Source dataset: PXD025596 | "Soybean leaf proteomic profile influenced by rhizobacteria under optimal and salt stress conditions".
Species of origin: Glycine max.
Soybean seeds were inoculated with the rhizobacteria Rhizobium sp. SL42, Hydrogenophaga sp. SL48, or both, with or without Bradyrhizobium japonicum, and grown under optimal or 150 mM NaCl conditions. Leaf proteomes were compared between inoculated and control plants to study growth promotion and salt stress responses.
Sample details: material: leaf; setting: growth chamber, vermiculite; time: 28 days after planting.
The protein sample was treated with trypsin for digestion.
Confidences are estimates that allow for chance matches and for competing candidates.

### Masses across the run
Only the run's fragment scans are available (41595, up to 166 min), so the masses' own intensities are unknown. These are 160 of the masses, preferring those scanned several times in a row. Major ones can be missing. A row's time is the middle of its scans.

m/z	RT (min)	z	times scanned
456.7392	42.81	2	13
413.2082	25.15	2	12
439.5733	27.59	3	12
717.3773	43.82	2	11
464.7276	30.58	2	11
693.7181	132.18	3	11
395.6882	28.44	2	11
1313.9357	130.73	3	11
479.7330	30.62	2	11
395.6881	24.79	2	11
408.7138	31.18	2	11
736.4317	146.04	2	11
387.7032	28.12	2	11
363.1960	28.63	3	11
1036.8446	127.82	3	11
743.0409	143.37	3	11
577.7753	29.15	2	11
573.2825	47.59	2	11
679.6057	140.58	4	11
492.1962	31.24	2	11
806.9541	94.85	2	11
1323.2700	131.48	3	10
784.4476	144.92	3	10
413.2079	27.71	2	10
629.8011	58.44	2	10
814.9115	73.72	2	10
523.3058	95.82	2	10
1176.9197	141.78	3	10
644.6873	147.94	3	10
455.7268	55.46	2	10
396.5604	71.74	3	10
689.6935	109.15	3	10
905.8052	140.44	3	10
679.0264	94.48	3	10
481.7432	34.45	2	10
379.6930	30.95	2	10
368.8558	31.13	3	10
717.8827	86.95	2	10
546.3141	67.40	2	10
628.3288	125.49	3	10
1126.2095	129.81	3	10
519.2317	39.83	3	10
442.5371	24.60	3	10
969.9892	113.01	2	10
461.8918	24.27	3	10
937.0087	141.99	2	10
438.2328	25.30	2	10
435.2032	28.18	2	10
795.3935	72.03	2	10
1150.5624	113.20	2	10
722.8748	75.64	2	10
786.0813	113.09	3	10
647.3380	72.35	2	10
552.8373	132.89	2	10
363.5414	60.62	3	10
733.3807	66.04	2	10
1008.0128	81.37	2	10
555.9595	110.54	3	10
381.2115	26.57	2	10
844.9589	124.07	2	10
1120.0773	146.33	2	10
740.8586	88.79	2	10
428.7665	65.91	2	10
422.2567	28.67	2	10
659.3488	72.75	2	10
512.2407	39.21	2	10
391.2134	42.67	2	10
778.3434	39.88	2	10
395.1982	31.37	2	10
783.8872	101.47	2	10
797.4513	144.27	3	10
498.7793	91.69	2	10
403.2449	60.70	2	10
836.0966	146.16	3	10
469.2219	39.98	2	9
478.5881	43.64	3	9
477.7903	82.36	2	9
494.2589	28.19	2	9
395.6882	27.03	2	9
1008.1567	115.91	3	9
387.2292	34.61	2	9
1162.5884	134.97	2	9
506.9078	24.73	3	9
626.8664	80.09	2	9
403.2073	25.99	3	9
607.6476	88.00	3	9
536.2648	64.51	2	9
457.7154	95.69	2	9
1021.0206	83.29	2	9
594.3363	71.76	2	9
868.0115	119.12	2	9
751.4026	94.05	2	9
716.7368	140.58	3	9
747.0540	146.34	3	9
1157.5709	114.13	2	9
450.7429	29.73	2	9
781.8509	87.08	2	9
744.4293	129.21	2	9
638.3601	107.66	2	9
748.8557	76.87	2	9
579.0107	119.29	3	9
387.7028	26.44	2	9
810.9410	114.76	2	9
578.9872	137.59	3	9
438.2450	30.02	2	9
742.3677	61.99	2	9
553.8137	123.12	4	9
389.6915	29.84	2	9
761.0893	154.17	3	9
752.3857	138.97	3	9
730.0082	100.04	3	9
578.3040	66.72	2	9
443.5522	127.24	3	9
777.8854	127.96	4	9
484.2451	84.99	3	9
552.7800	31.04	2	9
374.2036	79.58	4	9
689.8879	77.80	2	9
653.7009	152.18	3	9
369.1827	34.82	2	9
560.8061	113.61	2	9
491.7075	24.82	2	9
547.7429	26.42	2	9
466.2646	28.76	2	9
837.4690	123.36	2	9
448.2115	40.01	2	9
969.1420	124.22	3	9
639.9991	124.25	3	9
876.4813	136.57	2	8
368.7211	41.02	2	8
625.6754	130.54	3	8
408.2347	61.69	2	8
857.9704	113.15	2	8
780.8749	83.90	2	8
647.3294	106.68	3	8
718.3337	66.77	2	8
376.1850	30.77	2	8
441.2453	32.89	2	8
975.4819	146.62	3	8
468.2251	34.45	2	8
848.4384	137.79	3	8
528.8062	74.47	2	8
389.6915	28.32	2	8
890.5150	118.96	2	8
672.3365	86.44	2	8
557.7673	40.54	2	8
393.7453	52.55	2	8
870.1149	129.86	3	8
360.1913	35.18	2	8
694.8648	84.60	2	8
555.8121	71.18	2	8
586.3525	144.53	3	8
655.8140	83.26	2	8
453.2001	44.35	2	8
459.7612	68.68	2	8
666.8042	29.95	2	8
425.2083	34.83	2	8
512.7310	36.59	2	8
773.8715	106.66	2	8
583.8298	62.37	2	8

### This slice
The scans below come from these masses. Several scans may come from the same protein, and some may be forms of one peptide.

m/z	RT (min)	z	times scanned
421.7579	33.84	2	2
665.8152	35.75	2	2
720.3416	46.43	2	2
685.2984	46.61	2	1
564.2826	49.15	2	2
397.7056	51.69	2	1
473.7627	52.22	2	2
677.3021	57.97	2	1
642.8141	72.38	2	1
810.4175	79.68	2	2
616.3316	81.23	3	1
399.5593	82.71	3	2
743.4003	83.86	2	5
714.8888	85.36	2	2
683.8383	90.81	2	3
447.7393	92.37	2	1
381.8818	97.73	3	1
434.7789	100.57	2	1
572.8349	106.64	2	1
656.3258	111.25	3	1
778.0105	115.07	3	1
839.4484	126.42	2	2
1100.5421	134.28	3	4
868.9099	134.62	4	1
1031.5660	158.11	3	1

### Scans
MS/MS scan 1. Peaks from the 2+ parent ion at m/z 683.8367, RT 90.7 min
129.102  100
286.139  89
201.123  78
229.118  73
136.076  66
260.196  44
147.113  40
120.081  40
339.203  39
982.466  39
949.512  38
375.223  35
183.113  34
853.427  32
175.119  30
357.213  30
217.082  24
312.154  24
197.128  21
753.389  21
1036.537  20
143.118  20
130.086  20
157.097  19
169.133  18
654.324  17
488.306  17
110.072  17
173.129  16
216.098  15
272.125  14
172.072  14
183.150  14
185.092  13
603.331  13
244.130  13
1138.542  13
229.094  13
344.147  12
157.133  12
Peak identities: 147.113 [y1], 260.196 [y2], 375.223 [y3], 488.306 [y4], 603.331 [y5], 853.427 [y7], 982.466 [y8], 229.118 [b2], 286.139 [b3], 129.102 [y1-18], 130.086 [y1-17], 357.213 [y3-18], 201.123 [a2], 157.097 [int(GV)], 217.082 [int(ES)], 272.125 [int(DGV)], 344.147 [int(DID)], 136.076 [imm. Y]
Best match: LDGVESYDIDLK
Certainty: 90%
Protein: HMA domain-containing protein (GLYMA_20G187100, A0A0R0EEE4)

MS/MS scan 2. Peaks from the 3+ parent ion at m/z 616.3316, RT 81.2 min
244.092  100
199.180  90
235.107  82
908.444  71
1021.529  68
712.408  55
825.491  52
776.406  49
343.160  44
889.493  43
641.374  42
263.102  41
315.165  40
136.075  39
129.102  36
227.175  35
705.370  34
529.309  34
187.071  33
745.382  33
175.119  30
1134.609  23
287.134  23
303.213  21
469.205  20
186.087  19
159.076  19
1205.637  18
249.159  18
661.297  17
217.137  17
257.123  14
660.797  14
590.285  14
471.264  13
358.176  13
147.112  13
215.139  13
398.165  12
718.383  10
Peak identities: 175.119 [y1], 303.213 [y2], 529.309 [y4], 745.382 [y6], 908.444 [y7], 1021.529 [y8], 1134.609 [y9], 227.175 [b2], 199.180 [a2], 257.123 [int(GQA)], 287.134 [int(TGQ)], 136.075 [imm. Y]
Best match: LLETGQAIIYSEPEKR
Certainty: 90%
Protein: leucine--tRNA ligase (LOC100777060, I1LGR6)

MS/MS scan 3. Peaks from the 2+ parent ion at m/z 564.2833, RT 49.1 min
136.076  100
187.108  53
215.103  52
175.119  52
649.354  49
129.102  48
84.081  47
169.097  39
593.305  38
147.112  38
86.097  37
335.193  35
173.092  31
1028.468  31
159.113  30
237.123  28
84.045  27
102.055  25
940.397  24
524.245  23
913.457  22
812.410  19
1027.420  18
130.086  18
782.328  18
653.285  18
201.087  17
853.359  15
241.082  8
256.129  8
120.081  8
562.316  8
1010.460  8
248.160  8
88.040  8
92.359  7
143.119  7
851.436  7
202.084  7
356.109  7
Peak identities: 147.112 [y1], 248.160 [y2], 335.193 [y3], 562.316 [y5], 649.354 [y6], 812.410 [y7], 913.457 [y8], 215.103 [b2], 129.102 [y1-18], 130.086 [y1-17], 1010.460 [y9-18], 187.108 [a2], 202.084 [int(SN)], 84.081 [imm. K-17], 86.097 [imm. L/I], 88.040 [imm. D], 136.076 [imm. Y]
Best match: VDTYSNISTK
Certainty: 99%
Protein: Mitochondrial outer membrane protein porin 6 (LOC100790270, I1LVS0)
Probably co-isolated: VSSAEESFDR (2+, m/z 563.75): 175.119 [y1], 524.245 [y4], 653.285 [y5], 782.328 [y6], 940.397 [y8]

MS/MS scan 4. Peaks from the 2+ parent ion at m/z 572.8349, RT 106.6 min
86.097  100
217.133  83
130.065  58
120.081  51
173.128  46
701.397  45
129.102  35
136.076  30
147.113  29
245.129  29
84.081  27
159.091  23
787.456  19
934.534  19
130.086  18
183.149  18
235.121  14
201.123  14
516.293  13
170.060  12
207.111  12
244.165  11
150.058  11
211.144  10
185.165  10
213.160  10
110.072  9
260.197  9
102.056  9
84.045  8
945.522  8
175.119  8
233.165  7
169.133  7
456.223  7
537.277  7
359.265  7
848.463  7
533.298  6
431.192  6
Peak identities: 147.113 [y1], 260.197 [y2], 359.265 [y3], 787.456 [y7], 516.293 [y9^2], 211.144 [b2], 129.102 [y1-18], 130.086 [y1-17], 183.149 [a2], 431.192 [int(PFGE)], 84.045 [imm. E-18], 84.081 [imm. K-17], 86.097 [imm. L/I], 102.056 [imm. E], 120.081 [imm. F]
Best match: LPFGEIEVLK
Certainty: 99%
Protein: leucine--tRNA ligase (LOC100777060, I1LGR6)

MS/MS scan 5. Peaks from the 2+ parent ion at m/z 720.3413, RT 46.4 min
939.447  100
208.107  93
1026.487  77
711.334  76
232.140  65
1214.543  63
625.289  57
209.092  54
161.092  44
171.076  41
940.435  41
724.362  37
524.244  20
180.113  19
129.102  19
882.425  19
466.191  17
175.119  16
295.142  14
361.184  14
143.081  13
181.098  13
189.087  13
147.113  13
Peak identities: 175.119 [y1], 232.140 [y2], 361.184 [y3], 524.244 [y4], 625.289 [y5], 724.362 [y6], 882.425 [y8], 939.447 [y9], 1026.487 [y10], 1214.543 [y12], 208.107 [b2-18], 209.092 [b2-17], 295.142 [b3-18], 711.334 [precursor-18^2], 161.092 [int(ST-28)], 171.076 [int(ST-18)], 189.087 [int(ST)]
Best match: QPSTSGGTVTYEGR
Certainty: 99%
Protein: AT-hook motif nuclear-localized protein (LOC100802542, I1N3P0)

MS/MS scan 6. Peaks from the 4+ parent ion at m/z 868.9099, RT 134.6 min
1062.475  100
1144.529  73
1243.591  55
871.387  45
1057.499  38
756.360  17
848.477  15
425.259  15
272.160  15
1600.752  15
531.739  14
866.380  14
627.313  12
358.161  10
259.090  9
Peak identities: 425.259 [y3], 627.313 [y5], 756.360 [y6], 871.387 [y7], 1057.499 [y9], 1144.529 [y10], 1243.591 [y11], 1600.752 [y14], 272.160 [b3], 259.090 [int(EE)], 358.161 [int(VEE)]
Best match: AVTPPESGHFNPTQYFVEEVVSSVDESDLHR
Certainty: 90%
Protein: Sucrose-phosphate synthase (LOC100806543, I1M6Y2)

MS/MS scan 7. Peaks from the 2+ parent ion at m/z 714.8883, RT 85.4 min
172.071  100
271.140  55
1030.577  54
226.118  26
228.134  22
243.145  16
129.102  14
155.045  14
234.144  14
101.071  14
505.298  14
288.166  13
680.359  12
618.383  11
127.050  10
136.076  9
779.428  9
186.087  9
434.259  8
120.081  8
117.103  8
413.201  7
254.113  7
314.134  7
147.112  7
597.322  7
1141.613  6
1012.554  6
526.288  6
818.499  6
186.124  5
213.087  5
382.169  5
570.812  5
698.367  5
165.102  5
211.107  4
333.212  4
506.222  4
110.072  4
Peak identities: 147.112 [y1], 234.144 [y2], 333.212 [y3], 434.259 [y4], 505.298 [y5], 618.383 [y6], 818.499 [y8], 1030.577 [y10], 172.071 [b2], 271.140 [b3], 129.102 [y1-18], 1141.613 [y11-17], 570.812 [y11-18^2], 155.045 [b2-17], 254.113 [b3-17], 382.169 [b4-17], 243.145 [a3], 213.087 [int(PD)], 226.118 [int(QP)], 228.134 [int(VQ)], 314.134 [int(PDT)], 413.201 [int(PDTV)], 526.288 [int(PDTVL)], 597.322 [int(PDTVLA)], 101.071 [imm. Q]
Best match: GNVQPDTVLATVSK
Certainty: 99%
Protein: HMA domain-containing protein (GLYMA_20G187100, A0A0R0EEE4)

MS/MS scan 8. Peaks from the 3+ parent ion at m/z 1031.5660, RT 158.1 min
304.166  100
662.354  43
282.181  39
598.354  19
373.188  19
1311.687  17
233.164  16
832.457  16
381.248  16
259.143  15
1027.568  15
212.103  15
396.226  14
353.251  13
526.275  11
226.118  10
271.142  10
Peak identities: 662.354 [y6], 832.457 [y8], 1311.687 [y13], 304.166 [b3], 598.354 [y6-64], 212.103 [int(NP)], 282.181 [int(PAL)], 381.248 [int(PALV)], 396.226 [int(INPA)]
Best match: GVFINPALVEPFGLTLIEAAAHGLPM(+15.99)VATK
Certainty: 60%
Protein: Sucrose-phosphate synthase (LOC100806543, I1M6Y2), if the peptide is right

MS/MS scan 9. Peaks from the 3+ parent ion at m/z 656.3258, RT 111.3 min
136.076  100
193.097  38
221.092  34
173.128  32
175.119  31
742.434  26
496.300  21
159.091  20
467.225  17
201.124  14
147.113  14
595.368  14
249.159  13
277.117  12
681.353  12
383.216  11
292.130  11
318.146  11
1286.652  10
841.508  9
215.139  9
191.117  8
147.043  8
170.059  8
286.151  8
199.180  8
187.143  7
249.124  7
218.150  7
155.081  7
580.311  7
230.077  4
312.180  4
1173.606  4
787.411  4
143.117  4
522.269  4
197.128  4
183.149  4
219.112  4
Peak identities: 175.119 [y1], 312.180 [y2], 383.216 [y3], 496.300 [y4], 595.368 [y5], 742.434 [y6], 841.508 [y7], 1286.652 [y11], 221.092 [b2], 292.130 [b3], 193.097 [a2], 191.117 [int(AF-28)], 219.112 [int(AF)], 230.077 [int(ND)], 249.124 [int(FE-28)], 277.117 [int(FE)], 136.076 [imm. Y]
Best match: YGAFEINDSEVFVLAHR
Certainty: 99%
Protein: leucine--tRNA ligase (LOC100777060, I1LGR6)

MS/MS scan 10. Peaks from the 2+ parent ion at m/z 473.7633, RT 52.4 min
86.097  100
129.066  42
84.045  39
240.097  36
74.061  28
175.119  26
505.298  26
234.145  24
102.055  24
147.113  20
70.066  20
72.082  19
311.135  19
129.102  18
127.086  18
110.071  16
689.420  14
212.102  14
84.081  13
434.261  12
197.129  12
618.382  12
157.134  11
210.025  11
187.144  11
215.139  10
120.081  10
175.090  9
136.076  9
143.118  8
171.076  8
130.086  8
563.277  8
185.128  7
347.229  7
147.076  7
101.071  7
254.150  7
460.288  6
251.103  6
Peak identities: 147.113 [y1], 234.145 [y2], 347.229 [y3], 434.261 [y4], 505.298 [y5], 618.382 [y6], 689.420 [y7], 129.102 [y1-18], 130.086 [y1-17], 240.097 [b2-18], 311.135 [b3-18], 102.055 [a1], 157.134 [int(AI-28)], 185.128 [int(AI)], 84.045 [imm. E-18], 84.081 [imm. K-17], 86.097 [imm. L/I], 101.071 [imm. Q]
Best match: EQAIASLSK
Certainty: 99%
Protein: Major facilitator superfamily (MFS) profile domain-containing protein (LOC100809316, I1LQM5)

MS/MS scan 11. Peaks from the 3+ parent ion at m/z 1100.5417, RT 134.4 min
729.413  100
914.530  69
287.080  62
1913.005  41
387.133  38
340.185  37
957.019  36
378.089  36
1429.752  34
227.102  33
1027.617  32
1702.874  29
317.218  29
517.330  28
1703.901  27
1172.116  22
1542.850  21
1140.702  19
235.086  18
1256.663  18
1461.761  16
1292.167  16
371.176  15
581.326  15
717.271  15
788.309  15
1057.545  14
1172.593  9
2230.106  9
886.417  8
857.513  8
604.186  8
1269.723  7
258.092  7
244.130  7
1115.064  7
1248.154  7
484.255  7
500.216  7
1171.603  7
Peak identities: 317.218 [y3], 517.330 [y5], 729.413 [y7], 857.513 [y8], 914.530 [y9], 1027.617 [y10], 1140.702 [y11], 1269.723 [y12], 1429.752 [y13], 1542.850 [y14], 1702.874 [y15], 1913.005 [y17], 957.019 [y17^2], 1057.545 [y19^2], 1115.064 [y20^2], 1171.603 [y21^2], 1256.663 [y23^2], 1292.167 [y24^2], 1461.761 [y27^2], 378.089 [b3], 604.186 [b5], 717.271 [b6], 788.309 [b7], 1248.154 [y23-17^2], 227.102 [int(PE)], 258.092 [int(C(+57.02)P)], 340.185 [int(PEL)], 371.176 [int(PIC(+57.02))], 387.133 [int(C(+57.02)PE)], 484.255 [int(PIC(+57.02)L)], 500.216 [int(C(+57.02)PEL)], 581.326 [int(PELAGL)]
Best match: GC(+57.02)C(+57.02)PELAGLIDSNPIC(+57.02)LC(+57.02)ELLGKPDSIGIK
Certainty: 99%
Protein: Bifunctional inhibitor/plant lipid transfer protein/seed storage helical domain-containing protein (LOC100306166, C6SY96)

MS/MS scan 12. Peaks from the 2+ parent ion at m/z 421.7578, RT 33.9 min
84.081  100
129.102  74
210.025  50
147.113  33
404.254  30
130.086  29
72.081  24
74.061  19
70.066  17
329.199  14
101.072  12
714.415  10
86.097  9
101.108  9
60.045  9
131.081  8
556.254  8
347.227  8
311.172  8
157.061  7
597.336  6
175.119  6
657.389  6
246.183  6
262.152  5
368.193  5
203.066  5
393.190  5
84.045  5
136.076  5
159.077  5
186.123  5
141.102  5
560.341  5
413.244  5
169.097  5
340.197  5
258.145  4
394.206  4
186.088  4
Peak identities: 147.113 [y1], 246.183 [y2], 347.227 [y3], 560.341 [y6], 657.389 [y7], 329.199 [y7^2], 714.415 [y8], 186.123 [b2], 340.197 [b4], 597.336 [b7], 129.102 [y1-18], 130.086 [y1-17], 169.097 [b2-17], 101.108 [a1], 413.244 [precursor-17^2], 258.145 [int(GVT)], 311.172 [int(PGGV)], 70.066 [imm. P], 72.081 [imm. V], 74.061 [imm. T], 84.081 [imm. K-17]
Best match: KGPGGVTVK
Certainty: 99%
Protein: Profilin (LOC100127411, A7XZJ7) (or a close relative)

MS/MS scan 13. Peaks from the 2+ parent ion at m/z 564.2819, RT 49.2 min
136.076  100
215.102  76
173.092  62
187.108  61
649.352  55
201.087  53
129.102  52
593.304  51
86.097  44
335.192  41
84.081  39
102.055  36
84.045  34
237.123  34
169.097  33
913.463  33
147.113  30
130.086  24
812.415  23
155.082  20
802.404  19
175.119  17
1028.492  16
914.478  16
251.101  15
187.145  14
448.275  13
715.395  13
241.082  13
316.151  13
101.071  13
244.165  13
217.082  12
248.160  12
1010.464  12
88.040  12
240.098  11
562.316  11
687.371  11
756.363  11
The same precursor as scan 3 and at about the same time. Recurring here: that scan's b2, y1, y2, y3, y5, y6, y7 and y8.
Peak identities: 147.113 [y1], 248.160 [y2], 335.192 [y3], 448.275 [y4], 562.316 [y5], 649.352 [y6], 812.415 [y7], 913.463 [y8], 1028.492 [y9], 215.102 [b2], 316.151 [b3], 129.102 [y1-18], 130.086 [y1-17], 187.108 [a2], 217.082 [int(DT)], 251.101 [int(YS)], 84.081 [imm. K-17], 86.097 [imm. L/I], 88.040 [imm. D], 136.076 [imm. Y]
Best match: VDTYSNISTK
Certainty: 99%
Protein: Mitochondrial outer membrane protein porin 6 (LOC100790270, I1LVS0)

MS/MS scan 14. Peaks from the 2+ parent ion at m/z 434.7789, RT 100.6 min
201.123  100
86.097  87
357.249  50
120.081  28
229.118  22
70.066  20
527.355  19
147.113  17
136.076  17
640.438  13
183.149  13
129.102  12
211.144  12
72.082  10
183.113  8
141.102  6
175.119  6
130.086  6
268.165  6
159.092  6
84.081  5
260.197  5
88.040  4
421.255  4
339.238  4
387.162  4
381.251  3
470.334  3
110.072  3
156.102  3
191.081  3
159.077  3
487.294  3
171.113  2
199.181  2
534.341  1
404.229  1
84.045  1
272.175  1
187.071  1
Peak identities: 147.113 [y1], 260.197 [y2], 357.249 [y3], 470.334 [y4], 527.355 [y5], 640.438 [y6], 229.118 [b2], 129.102 [y1-18], 130.086 [y1-17], 339.238 [y3-18], 88.040 [a1], 201.123 [a2], 171.113 [int(IG)], 183.149 [int(LP-28)], 211.144 [int(LP)], 268.165 [int(GLP)], 381.251 [int(IGLP)], 70.066 [imm. P], 84.081 [imm. K-17], 86.097 [imm. L/I]
Best match: DLIGLPLK
Certainty: 99%
Protein: leucine--tRNA ligase (LOC100777060, I1LGR6)

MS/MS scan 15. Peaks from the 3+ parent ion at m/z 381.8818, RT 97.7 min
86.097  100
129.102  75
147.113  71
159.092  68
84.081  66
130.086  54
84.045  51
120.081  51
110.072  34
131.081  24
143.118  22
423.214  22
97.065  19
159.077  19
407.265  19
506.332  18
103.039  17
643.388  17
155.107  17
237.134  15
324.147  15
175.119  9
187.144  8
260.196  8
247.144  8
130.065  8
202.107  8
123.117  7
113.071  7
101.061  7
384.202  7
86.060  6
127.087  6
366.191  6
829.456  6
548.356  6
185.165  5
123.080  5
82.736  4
Peak identities: 147.113 [y1], 260.196 [y2], 407.265 [y3], 506.332 [y4], 643.388 [y5], 829.456 [y6], 159.077 [b2], 129.102 [y1-18], 130.086 [y1-17], 131.081 [a2], 237.134 [int(HV)], 247.144 [int(VF)], 324.147 [int(WH)], 384.202 [int(HVF)], 423.214 [int(VWH)], 84.081 [imm. K-17], 86.097 [imm. L/I], 110.072 [imm. H], 120.081 [imm. F], 159.092 [imm. W]
Best match: TGGVWHVFLK
Certainty: 99%
Protein: isoamylase (LOC100792587, I1KPR5)

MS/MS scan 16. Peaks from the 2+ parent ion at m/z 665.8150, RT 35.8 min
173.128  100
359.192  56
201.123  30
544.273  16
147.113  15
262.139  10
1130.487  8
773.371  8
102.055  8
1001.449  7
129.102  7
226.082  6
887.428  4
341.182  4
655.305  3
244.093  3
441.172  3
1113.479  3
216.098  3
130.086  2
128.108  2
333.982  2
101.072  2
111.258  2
Peak identities: 147.113 [y1], 262.139 [y2], 359.192 [y3], 544.273 [y5], 773.371 [y7], 887.428 [y8], 1001.449 [y9], 1130.487 [y10], 201.123 [b2], 129.102 [y1-18], 130.086 [y1-17], 341.182 [y3-18], 655.305 [y6-17], 1113.479 [y10-17], 173.128 [a2], 216.098 [int(NT)], 226.082 [int(EN-18)], 244.093 [int(EN)], 101.072 [imm. Q], 102.055 [imm. E]
Best match: SLENNTQGQPDK
Certainty: 99%
Protein: Malic enzyme (LOC100806545, I1KIF0)

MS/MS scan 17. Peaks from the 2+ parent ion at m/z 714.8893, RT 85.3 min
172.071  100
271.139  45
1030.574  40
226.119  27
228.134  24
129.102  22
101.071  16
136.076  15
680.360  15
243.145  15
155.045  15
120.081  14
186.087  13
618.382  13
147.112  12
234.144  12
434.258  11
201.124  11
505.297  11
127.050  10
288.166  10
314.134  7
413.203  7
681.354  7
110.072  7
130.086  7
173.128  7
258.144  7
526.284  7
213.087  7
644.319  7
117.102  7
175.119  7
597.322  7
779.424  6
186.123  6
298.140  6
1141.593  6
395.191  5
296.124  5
The same precursor as scan 7 and at about the same time. Recurring here: that scan's b2, b3, y1, y2, y4, y5, y6 and y10.
Peak identities: 147.112 [y1], 234.144 [y2], 434.258 [y4], 505.297 [y5], 618.382 [y6], 1030.574 [y10], 172.071 [b2], 271.139 [b3], 129.102 [y1-18], 130.086 [y1-17], 155.045 [b2-17], 243.145 [a3], 173.128 [int(TV-28)], 201.124 [int(TV)], 213.087 [int(PD)], 226.119 [int(QP)], 228.134 [int(VQ)], 296.124 [int(PDT-18)], 314.134 [int(PDT)], 413.203 [int(PDTV)], 526.284 [int(PDTVL)], 597.322 [int(PDTVLA)], 101.071 [imm. Q]
Best match: GNVQPDTVLATVSK
Certainty: 99%
Protein: HMA domain-containing protein (GLYMA_20G187100, A0A0R0EEE4)

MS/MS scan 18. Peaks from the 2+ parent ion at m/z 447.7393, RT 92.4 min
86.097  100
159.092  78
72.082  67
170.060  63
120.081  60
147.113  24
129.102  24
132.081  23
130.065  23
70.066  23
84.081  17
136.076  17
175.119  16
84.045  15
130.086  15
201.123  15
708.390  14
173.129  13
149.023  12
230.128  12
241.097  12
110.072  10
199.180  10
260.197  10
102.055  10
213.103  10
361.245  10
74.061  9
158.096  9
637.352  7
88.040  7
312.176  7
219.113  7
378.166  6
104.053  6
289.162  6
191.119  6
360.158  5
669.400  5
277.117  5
Peak identities: 147.113 [y1], 260.197 [y2], 361.245 [y3], 637.352 [y5], 708.390 [y6], 129.102 [y1-18], 130.086 [y1-17], 230.128 [a2], 191.119 [int(AF-28)], 219.113 [int(AF)], 277.117 [int(FE)], 378.166 [int(FET)], 74.061 [imm. T], 84.045 [imm. E-18], 84.081 [imm. K-17], 86.097 [imm. L/I], 102.055 [imm. E], 120.081 [imm. F], 159.092 [imm. W]
Best match: WAFETLK
Certainty: 99%
Protein: Malic enzyme (LOC100806545, I1KIF0)

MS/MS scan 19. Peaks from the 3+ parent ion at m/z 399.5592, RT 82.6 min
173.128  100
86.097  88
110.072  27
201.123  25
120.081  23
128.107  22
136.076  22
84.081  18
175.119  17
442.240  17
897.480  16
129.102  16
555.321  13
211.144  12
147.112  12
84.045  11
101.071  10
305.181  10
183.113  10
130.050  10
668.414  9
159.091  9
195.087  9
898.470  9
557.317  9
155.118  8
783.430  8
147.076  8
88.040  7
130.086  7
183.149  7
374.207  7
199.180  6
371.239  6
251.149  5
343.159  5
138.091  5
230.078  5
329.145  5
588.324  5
Peak identities: 147.112 [y1], 305.181 [y3], 442.240 [y4], 555.321 [y5], 668.414 [y6], 783.430 [y7], 897.480 [y8], 201.123 [b2], 129.102 [y1-18], 130.086 [y1-17], 183.113 [b2-18], 173.128 [a2], 195.087 [int(HG)], 230.078 [int(ND)], 251.149 [int(LH)], 329.145 [int(VND)], 343.159 [int(NDI)], 84.081 [imm. K-17], 86.097 [imm. L/I], 88.040 [imm. D], 110.072 [imm. H]
Best match: VTVNDILHGTK
Certainty: 99%
Protein: Mitochondrial outer membrane protein porin 6 (LOC100790270, I1LVS0)

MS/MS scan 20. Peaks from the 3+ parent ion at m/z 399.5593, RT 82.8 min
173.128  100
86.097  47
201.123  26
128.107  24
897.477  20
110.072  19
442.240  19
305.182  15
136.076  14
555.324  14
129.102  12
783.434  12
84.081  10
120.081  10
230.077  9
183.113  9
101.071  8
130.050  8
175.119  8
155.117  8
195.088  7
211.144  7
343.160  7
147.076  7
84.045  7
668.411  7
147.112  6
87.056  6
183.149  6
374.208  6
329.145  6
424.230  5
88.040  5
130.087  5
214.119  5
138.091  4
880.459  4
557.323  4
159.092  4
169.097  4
Same precursor as scan 19 and at about the same time. Shared peaks include that scan's b2, y1, y3, y4, y5, y6, y7 and y8.
Peak identities: 147.112 [y1], 305.182 [y3], 442.240 [y4], 555.324 [y5], 668.411 [y6], 783.434 [y7], 897.477 [y8], 201.123 [b2], 129.102 [y1-18], 130.087 [y1-17], 424.230 [y4-18], 880.459 [y8-17], 183.113 [b2-18], 173.128 [a2], 195.088 [int(HG)], 214.119 [int(VN)], 230.077 [int(ND)], 329.145 [int(VND)], 343.160 [int(NDI)], 84.081 [imm. K-17], 86.097 [imm. L/I], 87.056 [imm. N], 88.040 [imm. D], 110.072 [imm. H]
Best match: VTVNDILHGTK
Certainty: 99%
Protein: Mitochondrial outer membrane protein porin 6 (LOC100790270, I1LVS0)

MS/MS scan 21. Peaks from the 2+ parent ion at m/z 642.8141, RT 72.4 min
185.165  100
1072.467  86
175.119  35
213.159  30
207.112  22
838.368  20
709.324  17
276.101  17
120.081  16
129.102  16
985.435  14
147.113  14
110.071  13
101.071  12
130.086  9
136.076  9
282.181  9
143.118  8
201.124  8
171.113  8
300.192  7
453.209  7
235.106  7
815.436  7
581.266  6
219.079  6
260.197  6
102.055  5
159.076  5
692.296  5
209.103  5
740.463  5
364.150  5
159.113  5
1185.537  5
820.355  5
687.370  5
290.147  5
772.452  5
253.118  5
Peak identities: 175.119 [y1], 290.147 [y2], 453.209 [y3], 581.266 [y4], 709.324 [y5], 838.368 [y6], 985.435 [y7], 1072.467 [y8], 213.159 [b2], 300.192 [b3], 692.296 [y5-17], 820.355 [y6-18], 282.181 [b3-18], 185.165 [a2], 201.124 [int(IS)], 207.112 [int(SF-28)], 235.106 [int(SF)], 364.150 [int(SFE)], 101.071 [imm. Q], 102.055 [imm. E], 120.081 [imm. F], 136.076 [imm. Y]
Best match: VISFEQQYDR
Certainty: 99%
Protein: Malic enzyme (LOC100806545, I1KIF0)

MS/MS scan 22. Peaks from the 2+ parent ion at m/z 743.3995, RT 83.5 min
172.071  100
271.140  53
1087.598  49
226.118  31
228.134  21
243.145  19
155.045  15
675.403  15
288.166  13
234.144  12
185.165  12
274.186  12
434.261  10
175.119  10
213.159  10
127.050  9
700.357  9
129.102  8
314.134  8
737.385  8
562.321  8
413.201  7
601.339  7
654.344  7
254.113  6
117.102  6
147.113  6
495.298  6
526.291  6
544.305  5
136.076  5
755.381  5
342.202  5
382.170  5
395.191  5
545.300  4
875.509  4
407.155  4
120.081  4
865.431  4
Peak identities: 147.113 [y1], 234.144 [y2], 434.261 [y4], 562.321 [y5], 675.403 [y6], 1087.598 [y10], 544.305 [y10^2], 172.071 [b2], 271.140 [b3], 129.102 [y1-18], 155.045 [b2-17], 254.113 [b3-17], 382.170 [b4-17], 243.145 [a3], 185.165 [int(VL-28)], 213.159 [int(VL)], 226.118 [int(QP)], 228.134 [int(VQ)], 314.134 [int(PDT)], 413.201 [int(PDTV)], 654.344 [int(PDTVLQ)]
Best match: GNVQPDTVLQTVSK
Certainty: 99%
Protein: a variant or close relative of HMA domain-containing protein (GLYMA_20G187100, A0A0R0EEE4)

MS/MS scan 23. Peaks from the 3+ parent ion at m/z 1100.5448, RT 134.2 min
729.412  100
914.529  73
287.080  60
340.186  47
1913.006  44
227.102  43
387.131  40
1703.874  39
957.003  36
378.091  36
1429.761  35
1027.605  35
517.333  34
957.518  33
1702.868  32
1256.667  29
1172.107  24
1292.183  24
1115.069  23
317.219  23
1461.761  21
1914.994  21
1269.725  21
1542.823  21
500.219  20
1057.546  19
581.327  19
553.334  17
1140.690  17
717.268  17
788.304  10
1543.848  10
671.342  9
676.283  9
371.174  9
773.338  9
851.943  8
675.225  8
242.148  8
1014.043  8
The same precursor as scan 11 and at about the same time. The peaks in common include scan 11's y15, y17, y17^2, y19^2, y20^2, y23^2, y24^2 and y27^2.
Peak identities: 317.219 [y3], 517.333 [y5], 729.412 [y7], 914.529 [y9], 1027.605 [y10], 1140.690 [y11], 1269.725 [y12], 1429.761 [y13], 1702.868 [y15], 851.943 [y15^2], 1913.006 [y17], 957.003 [y17^2], 1014.043 [y18^2], 1057.546 [y19^2], 1115.069 [y20^2], 1256.667 [y23^2], 1292.183 [y24^2], 1461.761 [y27^2], 378.091 [b3], 717.268 [b6], 788.304 [b7], 227.102 [int(PE)], 242.148 [int(LAG)], 340.186 [int(PEL)], 371.174 [int(PIC(+57.02))], 387.131 [int(C(+57.02)PE)], 500.219 [int(C(+57.02)PEL)], 581.327 [int(PELAGL)], 1703.874 [y15 iso1]
Best match: GC(+57.02)C(+57.02)PELAGLIDSNPIC(+57.02)LC(+57.02)ELLGKPDSIGIK
Certainty: 99%
Protein: Bifunctional inhibitor/plant lipid transfer protein/seed storage helical domain-containing protein (LOC100306166, C6SY96)

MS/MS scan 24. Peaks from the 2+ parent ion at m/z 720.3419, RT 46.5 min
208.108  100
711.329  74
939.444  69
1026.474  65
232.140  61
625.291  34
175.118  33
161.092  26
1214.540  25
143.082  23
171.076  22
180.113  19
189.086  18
Same precursor as scan 5 and at about the same time. Shared peaks include that scan's y1, y2, y5, y9, y10 and y12.
Peak identities: 175.118 [y1], 232.140 [y2], 625.291 [y5], 939.444 [y9], 1026.474 [y10], 1214.540 [y12], 208.108 [b2-18], 711.329 [precursor-18^2], 161.092 [int(ST-28)], 171.076 [int(ST-18)], 189.086 [int(ST)]
Best match: QPSTSGGTVTYEGR
Certainty: 90%
Protein: AT-hook motif nuclear-localized protein (LOC100802542, I1N3P0)

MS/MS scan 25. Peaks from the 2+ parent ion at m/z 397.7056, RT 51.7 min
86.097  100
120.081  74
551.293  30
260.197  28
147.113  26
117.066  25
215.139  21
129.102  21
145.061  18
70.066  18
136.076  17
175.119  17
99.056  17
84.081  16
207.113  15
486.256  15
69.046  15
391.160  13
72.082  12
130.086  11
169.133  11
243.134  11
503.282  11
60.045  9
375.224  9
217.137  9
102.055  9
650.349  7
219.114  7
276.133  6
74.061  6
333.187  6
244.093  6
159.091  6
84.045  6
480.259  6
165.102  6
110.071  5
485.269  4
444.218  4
Peak identities: 147.113 [y1], 260.197 [y2], 375.224 [y3], 503.282 [y4], 650.349 [y5], 145.061 [b2], 129.102 [y1-18], 130.086 [y1-17], 485.269 [y4-18], 486.256 [y4-17], 117.066 [a2], 244.093 [int(QD)], 276.133 [int(FQ)], 391.160 [int(FQD)], 60.045 [imm. S], 84.045 [imm. Q-17], 84.081 [imm. K-17], 86.097 [imm. L/I], 120.081 [imm. F]
Best match: GSFQDLK
Certainty: 99%
Protein: Major facilitator superfamily (MFS) profile domain-containing protein (LOC100809316, I1LQM5)

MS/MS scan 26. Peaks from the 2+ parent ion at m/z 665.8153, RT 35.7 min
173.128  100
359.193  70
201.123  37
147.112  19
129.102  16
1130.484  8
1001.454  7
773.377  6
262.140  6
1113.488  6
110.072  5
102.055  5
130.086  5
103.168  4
Same precursor as scan 16 and at about the same time. Shared peaks include scan 16's b2, y1, y2, y3, y7 and y9.
Peak identities: 147.112 [y1], 262.140 [y2], 359.193 [y3], 773.377 [y7], 1001.454 [y9], 201.123 [b2], 129.102 [y1-18], 130.086 [y1-17], 1113.488 [y10-17], 173.128 [a2], 102.055 [imm. E]
Best match: SLENNTQGQPDK
Certainty: 99%
Protein: Malic enzyme (LOC100806545, I1KIF0)

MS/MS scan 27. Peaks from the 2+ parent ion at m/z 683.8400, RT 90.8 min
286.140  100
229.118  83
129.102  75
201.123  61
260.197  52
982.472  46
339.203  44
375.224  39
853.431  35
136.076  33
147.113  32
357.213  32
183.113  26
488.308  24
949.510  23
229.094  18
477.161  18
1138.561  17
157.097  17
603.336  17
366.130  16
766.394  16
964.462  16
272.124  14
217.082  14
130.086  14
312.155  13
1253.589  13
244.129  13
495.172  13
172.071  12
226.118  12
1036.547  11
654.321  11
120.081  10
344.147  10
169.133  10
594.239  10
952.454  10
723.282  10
Same precursor as scan 1 and at about the same time. The peaks in common include scan 1's b3, y1, y2, y3, y4, y5, y7 and y8.
Peak identities: 147.113 [y1], 260.197 [y2], 375.224 [y3], 488.308 [y4], 603.336 [y5], 766.394 [y6], 853.431 [y7], 982.472 [y8], 1138.561 [y10], 1253.589 [y11], 229.118 [b2], 286.140 [b3], 129.102 [y1-18], 130.086 [y1-17], 357.213 [y3-18], 964.462 [y8-18], 201.123 [a2], 157.097 [int(GV)], 217.082 [int(ES)], 272.124 [int(DGV)], 344.147 [int(DID)], 366.130 [int(SYD)], 495.172 [int(ESYD)], 136.076 [imm. Y]
Best match: LDGVESYDIDLK
Certainty: 99%
Protein: HMA domain-containing protein (GLYMA_20G187100, A0A0R0EEE4)

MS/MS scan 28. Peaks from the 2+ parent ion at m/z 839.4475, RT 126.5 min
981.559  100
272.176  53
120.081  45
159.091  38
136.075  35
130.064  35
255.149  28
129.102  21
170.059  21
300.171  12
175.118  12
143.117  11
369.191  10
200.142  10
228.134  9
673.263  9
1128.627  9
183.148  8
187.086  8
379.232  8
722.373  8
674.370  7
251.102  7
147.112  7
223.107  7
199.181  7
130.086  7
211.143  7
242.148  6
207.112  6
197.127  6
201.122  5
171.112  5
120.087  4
Peak identities: 147.112 [y1], 674.370 [y6], 981.559 [y9], 1128.627 [y10], 300.171 [b2], 129.102 [y1-18], 130.086 [y1-17], 369.191 [b3-18], 272.176 [a2], 143.117 [int(AV-28)], 171.112 [int(AV)], 183.148 [int(PL-28)], 201.122 [int(LS)], 211.143 [int(PL)], 223.107 [int(SY-28)], 251.102 [int(SY)], 379.232 [int(PPLA)], 120.081 [imm. F], 136.075 [imm. Y], 159.091 [imm. W]
Best match: WLSYFPPLAVEDLK
Certainty: 90%
Protein: leucine--tRNA ligase (LOC100777060, I1LGR6)

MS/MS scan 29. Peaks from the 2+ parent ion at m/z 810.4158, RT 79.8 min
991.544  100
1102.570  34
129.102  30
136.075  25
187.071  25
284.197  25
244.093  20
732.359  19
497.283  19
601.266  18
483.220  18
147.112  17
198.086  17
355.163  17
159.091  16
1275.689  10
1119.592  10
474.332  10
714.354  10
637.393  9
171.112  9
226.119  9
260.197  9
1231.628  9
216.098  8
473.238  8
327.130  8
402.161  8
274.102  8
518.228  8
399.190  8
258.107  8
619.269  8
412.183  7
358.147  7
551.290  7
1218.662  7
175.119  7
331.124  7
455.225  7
Peak identities: 147.112 [y1], 260.197 [y2], 474.332 [y4], 637.393 [y5], 991.544 [y8], 1119.592 [y9], 1218.662 [y10], 1275.689 [y11], 216.098 [b3], 402.161 [b5], 129.102 [y1-18], 1102.570 [y9-17], 198.086 [b3-18], 327.130 [b4-18], 483.220 [b6-18], 187.071 [int(GE)], 226.119 [int(QP)], 244.093 [int(GEG)], 258.107 [int(QE)], 274.102 [int(SGE)], 331.124 [int(SGEG)], 355.163 [int(PQE)], 518.228 [int(PQEY)], 619.269 [int(PQEYT)], 732.359 [int(PQEYTI)], 136.075 [imm. Y]
Best match: ASGEGVQPQEYTIIK
Certainty: 99%
Protein: leucine--tRNA ligase (LOC100777060, I1LGR6)

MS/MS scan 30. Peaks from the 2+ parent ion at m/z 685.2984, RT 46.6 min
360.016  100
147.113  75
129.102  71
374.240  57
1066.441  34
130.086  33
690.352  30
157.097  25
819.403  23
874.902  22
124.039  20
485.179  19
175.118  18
Peak identities: 147.113 [y1], 374.240 [y4], 690.352 [y7], 819.403 [y8], 157.097 [b2], 130.086 [y1-17], 129.102 [a2]
Best match: VGM(+15.99)SC(+57.02)EGC(+57.02)VGAVK
Certainty: 90%
Protein: HMA domain-containing protein (GLYMA_20G187100, A0A0R0EEE4)

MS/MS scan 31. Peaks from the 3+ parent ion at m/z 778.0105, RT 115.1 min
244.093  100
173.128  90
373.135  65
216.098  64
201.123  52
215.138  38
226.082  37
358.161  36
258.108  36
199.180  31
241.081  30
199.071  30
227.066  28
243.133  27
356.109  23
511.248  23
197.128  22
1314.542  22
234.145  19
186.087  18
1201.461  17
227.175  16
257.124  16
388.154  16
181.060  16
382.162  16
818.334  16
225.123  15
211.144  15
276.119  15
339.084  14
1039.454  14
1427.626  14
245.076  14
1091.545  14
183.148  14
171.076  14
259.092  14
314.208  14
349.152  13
Peak identities: 276.119 [y2], 818.334 [y6], 1201.461 [y9], 1314.542 [y10], 1427.626 [y11], 244.093 [b2], 373.135 [b3], 258.108 [y2-18], 259.092 [y2-17], 226.082 [b2-18], 227.066 [b2-17], 356.109 [b3-17], 216.098 [a2], 186.087 [int(AN)], 199.180 [int(LL-28)], 215.138 [int(EL-28)], 225.123 [int(EL-18)], 227.175 [int(LL)], 243.133 [int(EL)], 257.124 [int(AAN)], 349.152 [int(ANY)]
Best match: NEELAANYLLDHMHEFEEQ
Certainty: 90%
Protein: Ubiquitin receptor RAD23 (LOC100818012, I1LEX5)

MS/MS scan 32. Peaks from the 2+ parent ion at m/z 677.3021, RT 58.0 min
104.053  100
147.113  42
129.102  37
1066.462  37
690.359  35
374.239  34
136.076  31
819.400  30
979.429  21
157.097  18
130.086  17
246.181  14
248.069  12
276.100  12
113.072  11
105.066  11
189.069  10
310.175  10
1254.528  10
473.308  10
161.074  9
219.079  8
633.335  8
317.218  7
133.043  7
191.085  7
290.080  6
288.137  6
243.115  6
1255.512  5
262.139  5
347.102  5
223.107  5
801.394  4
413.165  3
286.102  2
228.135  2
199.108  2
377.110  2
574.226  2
Compared with scan 30, the neutral mass is about 15.99 Da lighter. Recurring here: scan 30's b2, y1, y4, y7 and y8.
Peak identities: 147.113 [y1], 246.181 [y2], 317.218 [y3], 374.239 [y4], 473.308 [y5], 633.335 [y6], 690.359 [y7], 819.400 [y8], 979.429 [y9], 1066.462 [y10], 1254.528 [y12], 157.097 [b2], 288.137 [b3], 130.086 [y1-17], 801.394 [y8-18], 129.102 [a2], 161.074 [int(GM-28)], 189.069 [int(GM)], 191.085 [int(MS-28)], 219.079 [int(MS)], 228.135 [int(VGA)], 248.069 [int(SC(+57.02))], 276.100 [int(GMS)], 290.080 [int(C(+57.02)E)], 347.102 [int(C(+57.02)EG)], 377.110 [int(SC(+57.02)E)], 104.053 [imm. M], 133.043 [imm. C(cam)]
Best match: VGMSC(+57.02)EGC(+57.02)VGAVK
Certainty: 99%
Protein: HMA domain-containing protein (GLYMA_20G187100, A0A0R0EEE4)

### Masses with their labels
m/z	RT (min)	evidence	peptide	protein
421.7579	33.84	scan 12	KGPGGVTVK	Profilin (A7XZJ7) (or a close relative)
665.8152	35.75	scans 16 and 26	SLENNTQGQPDK	Malic enzyme (I1KIF0)
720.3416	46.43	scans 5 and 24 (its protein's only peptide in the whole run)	QPSTSGGTVTYEGR	AT-hook motif nuclear-localized protein (I1N3P0) (rests on one peptide)
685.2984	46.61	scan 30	VGM(+15.99)SC(+57.02)EGC(+57.02)VGAVK	HMA domain-containing protein (A0A0R0EEE4)
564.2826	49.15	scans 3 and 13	VDTYSNISTK	Mitochondrial outer membrane protein porin 6 (I1LVS0)
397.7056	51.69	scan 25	GSFQDLK	Major facilitator superfamily (MFS) profile domain-containing protein (I1LQM5)
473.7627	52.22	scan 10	EQAIASLSK	Major facilitator superfamily (MFS) profile domain-containing protein (I1LQM5)
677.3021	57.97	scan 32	VGMSC(+57.02)EGC(+57.02)VGAVK	HMA domain-containing protein (A0A0R0EEE4)
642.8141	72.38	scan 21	VISFEQQYDR	Malic enzyme (I1KIF0)
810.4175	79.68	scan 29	ASGEGVQPQEYTIIK	leucine--tRNA ligase (I1LGR6)
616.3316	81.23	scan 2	LLETGQAIIYSEPEKR	leucine--tRNA ligase (I1LGR6)
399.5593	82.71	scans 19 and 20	VTVNDILHGTK	Mitochondrial outer membrane protein porin 6 (I1LVS0)
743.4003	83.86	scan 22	GNVQPDTVLQTVSK	a variant or close relative of HMA domain-containing protein (A0A0R0EEE4)
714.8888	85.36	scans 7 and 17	GNVQPDTVLATVSK	HMA domain-containing protein (A0A0R0EEE4)
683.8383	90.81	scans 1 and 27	LDGVESYDIDLK	HMA domain-containing protein (A0A0R0EEE4)
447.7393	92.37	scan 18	WAFETLK	Malic enzyme (I1KIF0)
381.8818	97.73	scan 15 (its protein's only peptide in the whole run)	TGGVWHVFLK	isoamylase (I1KPR5) (rests on one peptide)
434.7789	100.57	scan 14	DLIGLPLK	leucine--tRNA ligase (I1LGR6)
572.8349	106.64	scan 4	LPFGEIEVLK	leucine--tRNA ligase (I1LGR6)
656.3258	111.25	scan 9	YGAFEINDSEVFVLAHR	leucine--tRNA ligase (I1LGR6)
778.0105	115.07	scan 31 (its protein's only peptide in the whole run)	NEELAANYLLDHMHEFEEQ	Ubiquitin receptor RAD23 (I1LEX5) (rests on one peptide)
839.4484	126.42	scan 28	WLSYFPPLAVEDLK	leucine--tRNA ligase (I1LGR6)
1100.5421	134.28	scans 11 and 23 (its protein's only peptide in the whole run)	GC(+57.02)C(+57.02)PELAGLIDSNPIC(+57.02)LC(+57.02)ELLGKPDSIGIK	Bifunctional inhibitor/plant lipid transfer protein/seed storage helical domain-containing protein (C6SY96) (rests on one peptide)
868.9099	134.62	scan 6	AVTPPESGHFNPTQYFVEEVVSSVDESDLHR	Sucrose-phosphate synthase (I1M6Y2)
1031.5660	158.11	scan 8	GVFINPALVEPFGLTLIEAAAHGLPM(+15.99)VATK (uncertain)	Sucrose-phosphate synthase (I1M6Y2), if the peptide is right

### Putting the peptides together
- Scans 1, 7, 17, 22, 27, 30 and 32: 4 peptides of HMA domain-containing protein (GLYMA_20G187100, A0A0R0EEE4) or of its close relatives.
- Scans 2, 4, 9, 14, 28 and 29: 6 peptides of leucine--tRNA ligase (LOC100777060, I1LGR6). These scans cover residues 224-237, 298-312, 357-373, 400-407, 542-557 and 1063-1072 of its 1125 residues.
- Scans 3, 13, 19 and 20: 2 peptides of Mitochondrial outer membrane protein porin 6 (LOC100790270, I1LVS0). These scans cover residues 71-91 of its 277 residues.
- Scans 10 and 25: 2 peptides of Major facilitator superfamily (MFS) profile domain-containing protein (LOC100809316, I1LQM5). These scans cover residues 300-315 of its 560 residues.
- Scans 16, 18, 21 and 26: 3 peptides of Malic enzyme (LOC100806545, I1KIF0). These scans cover residues 66-75, 82-93 and 278-284 of its 604 residues.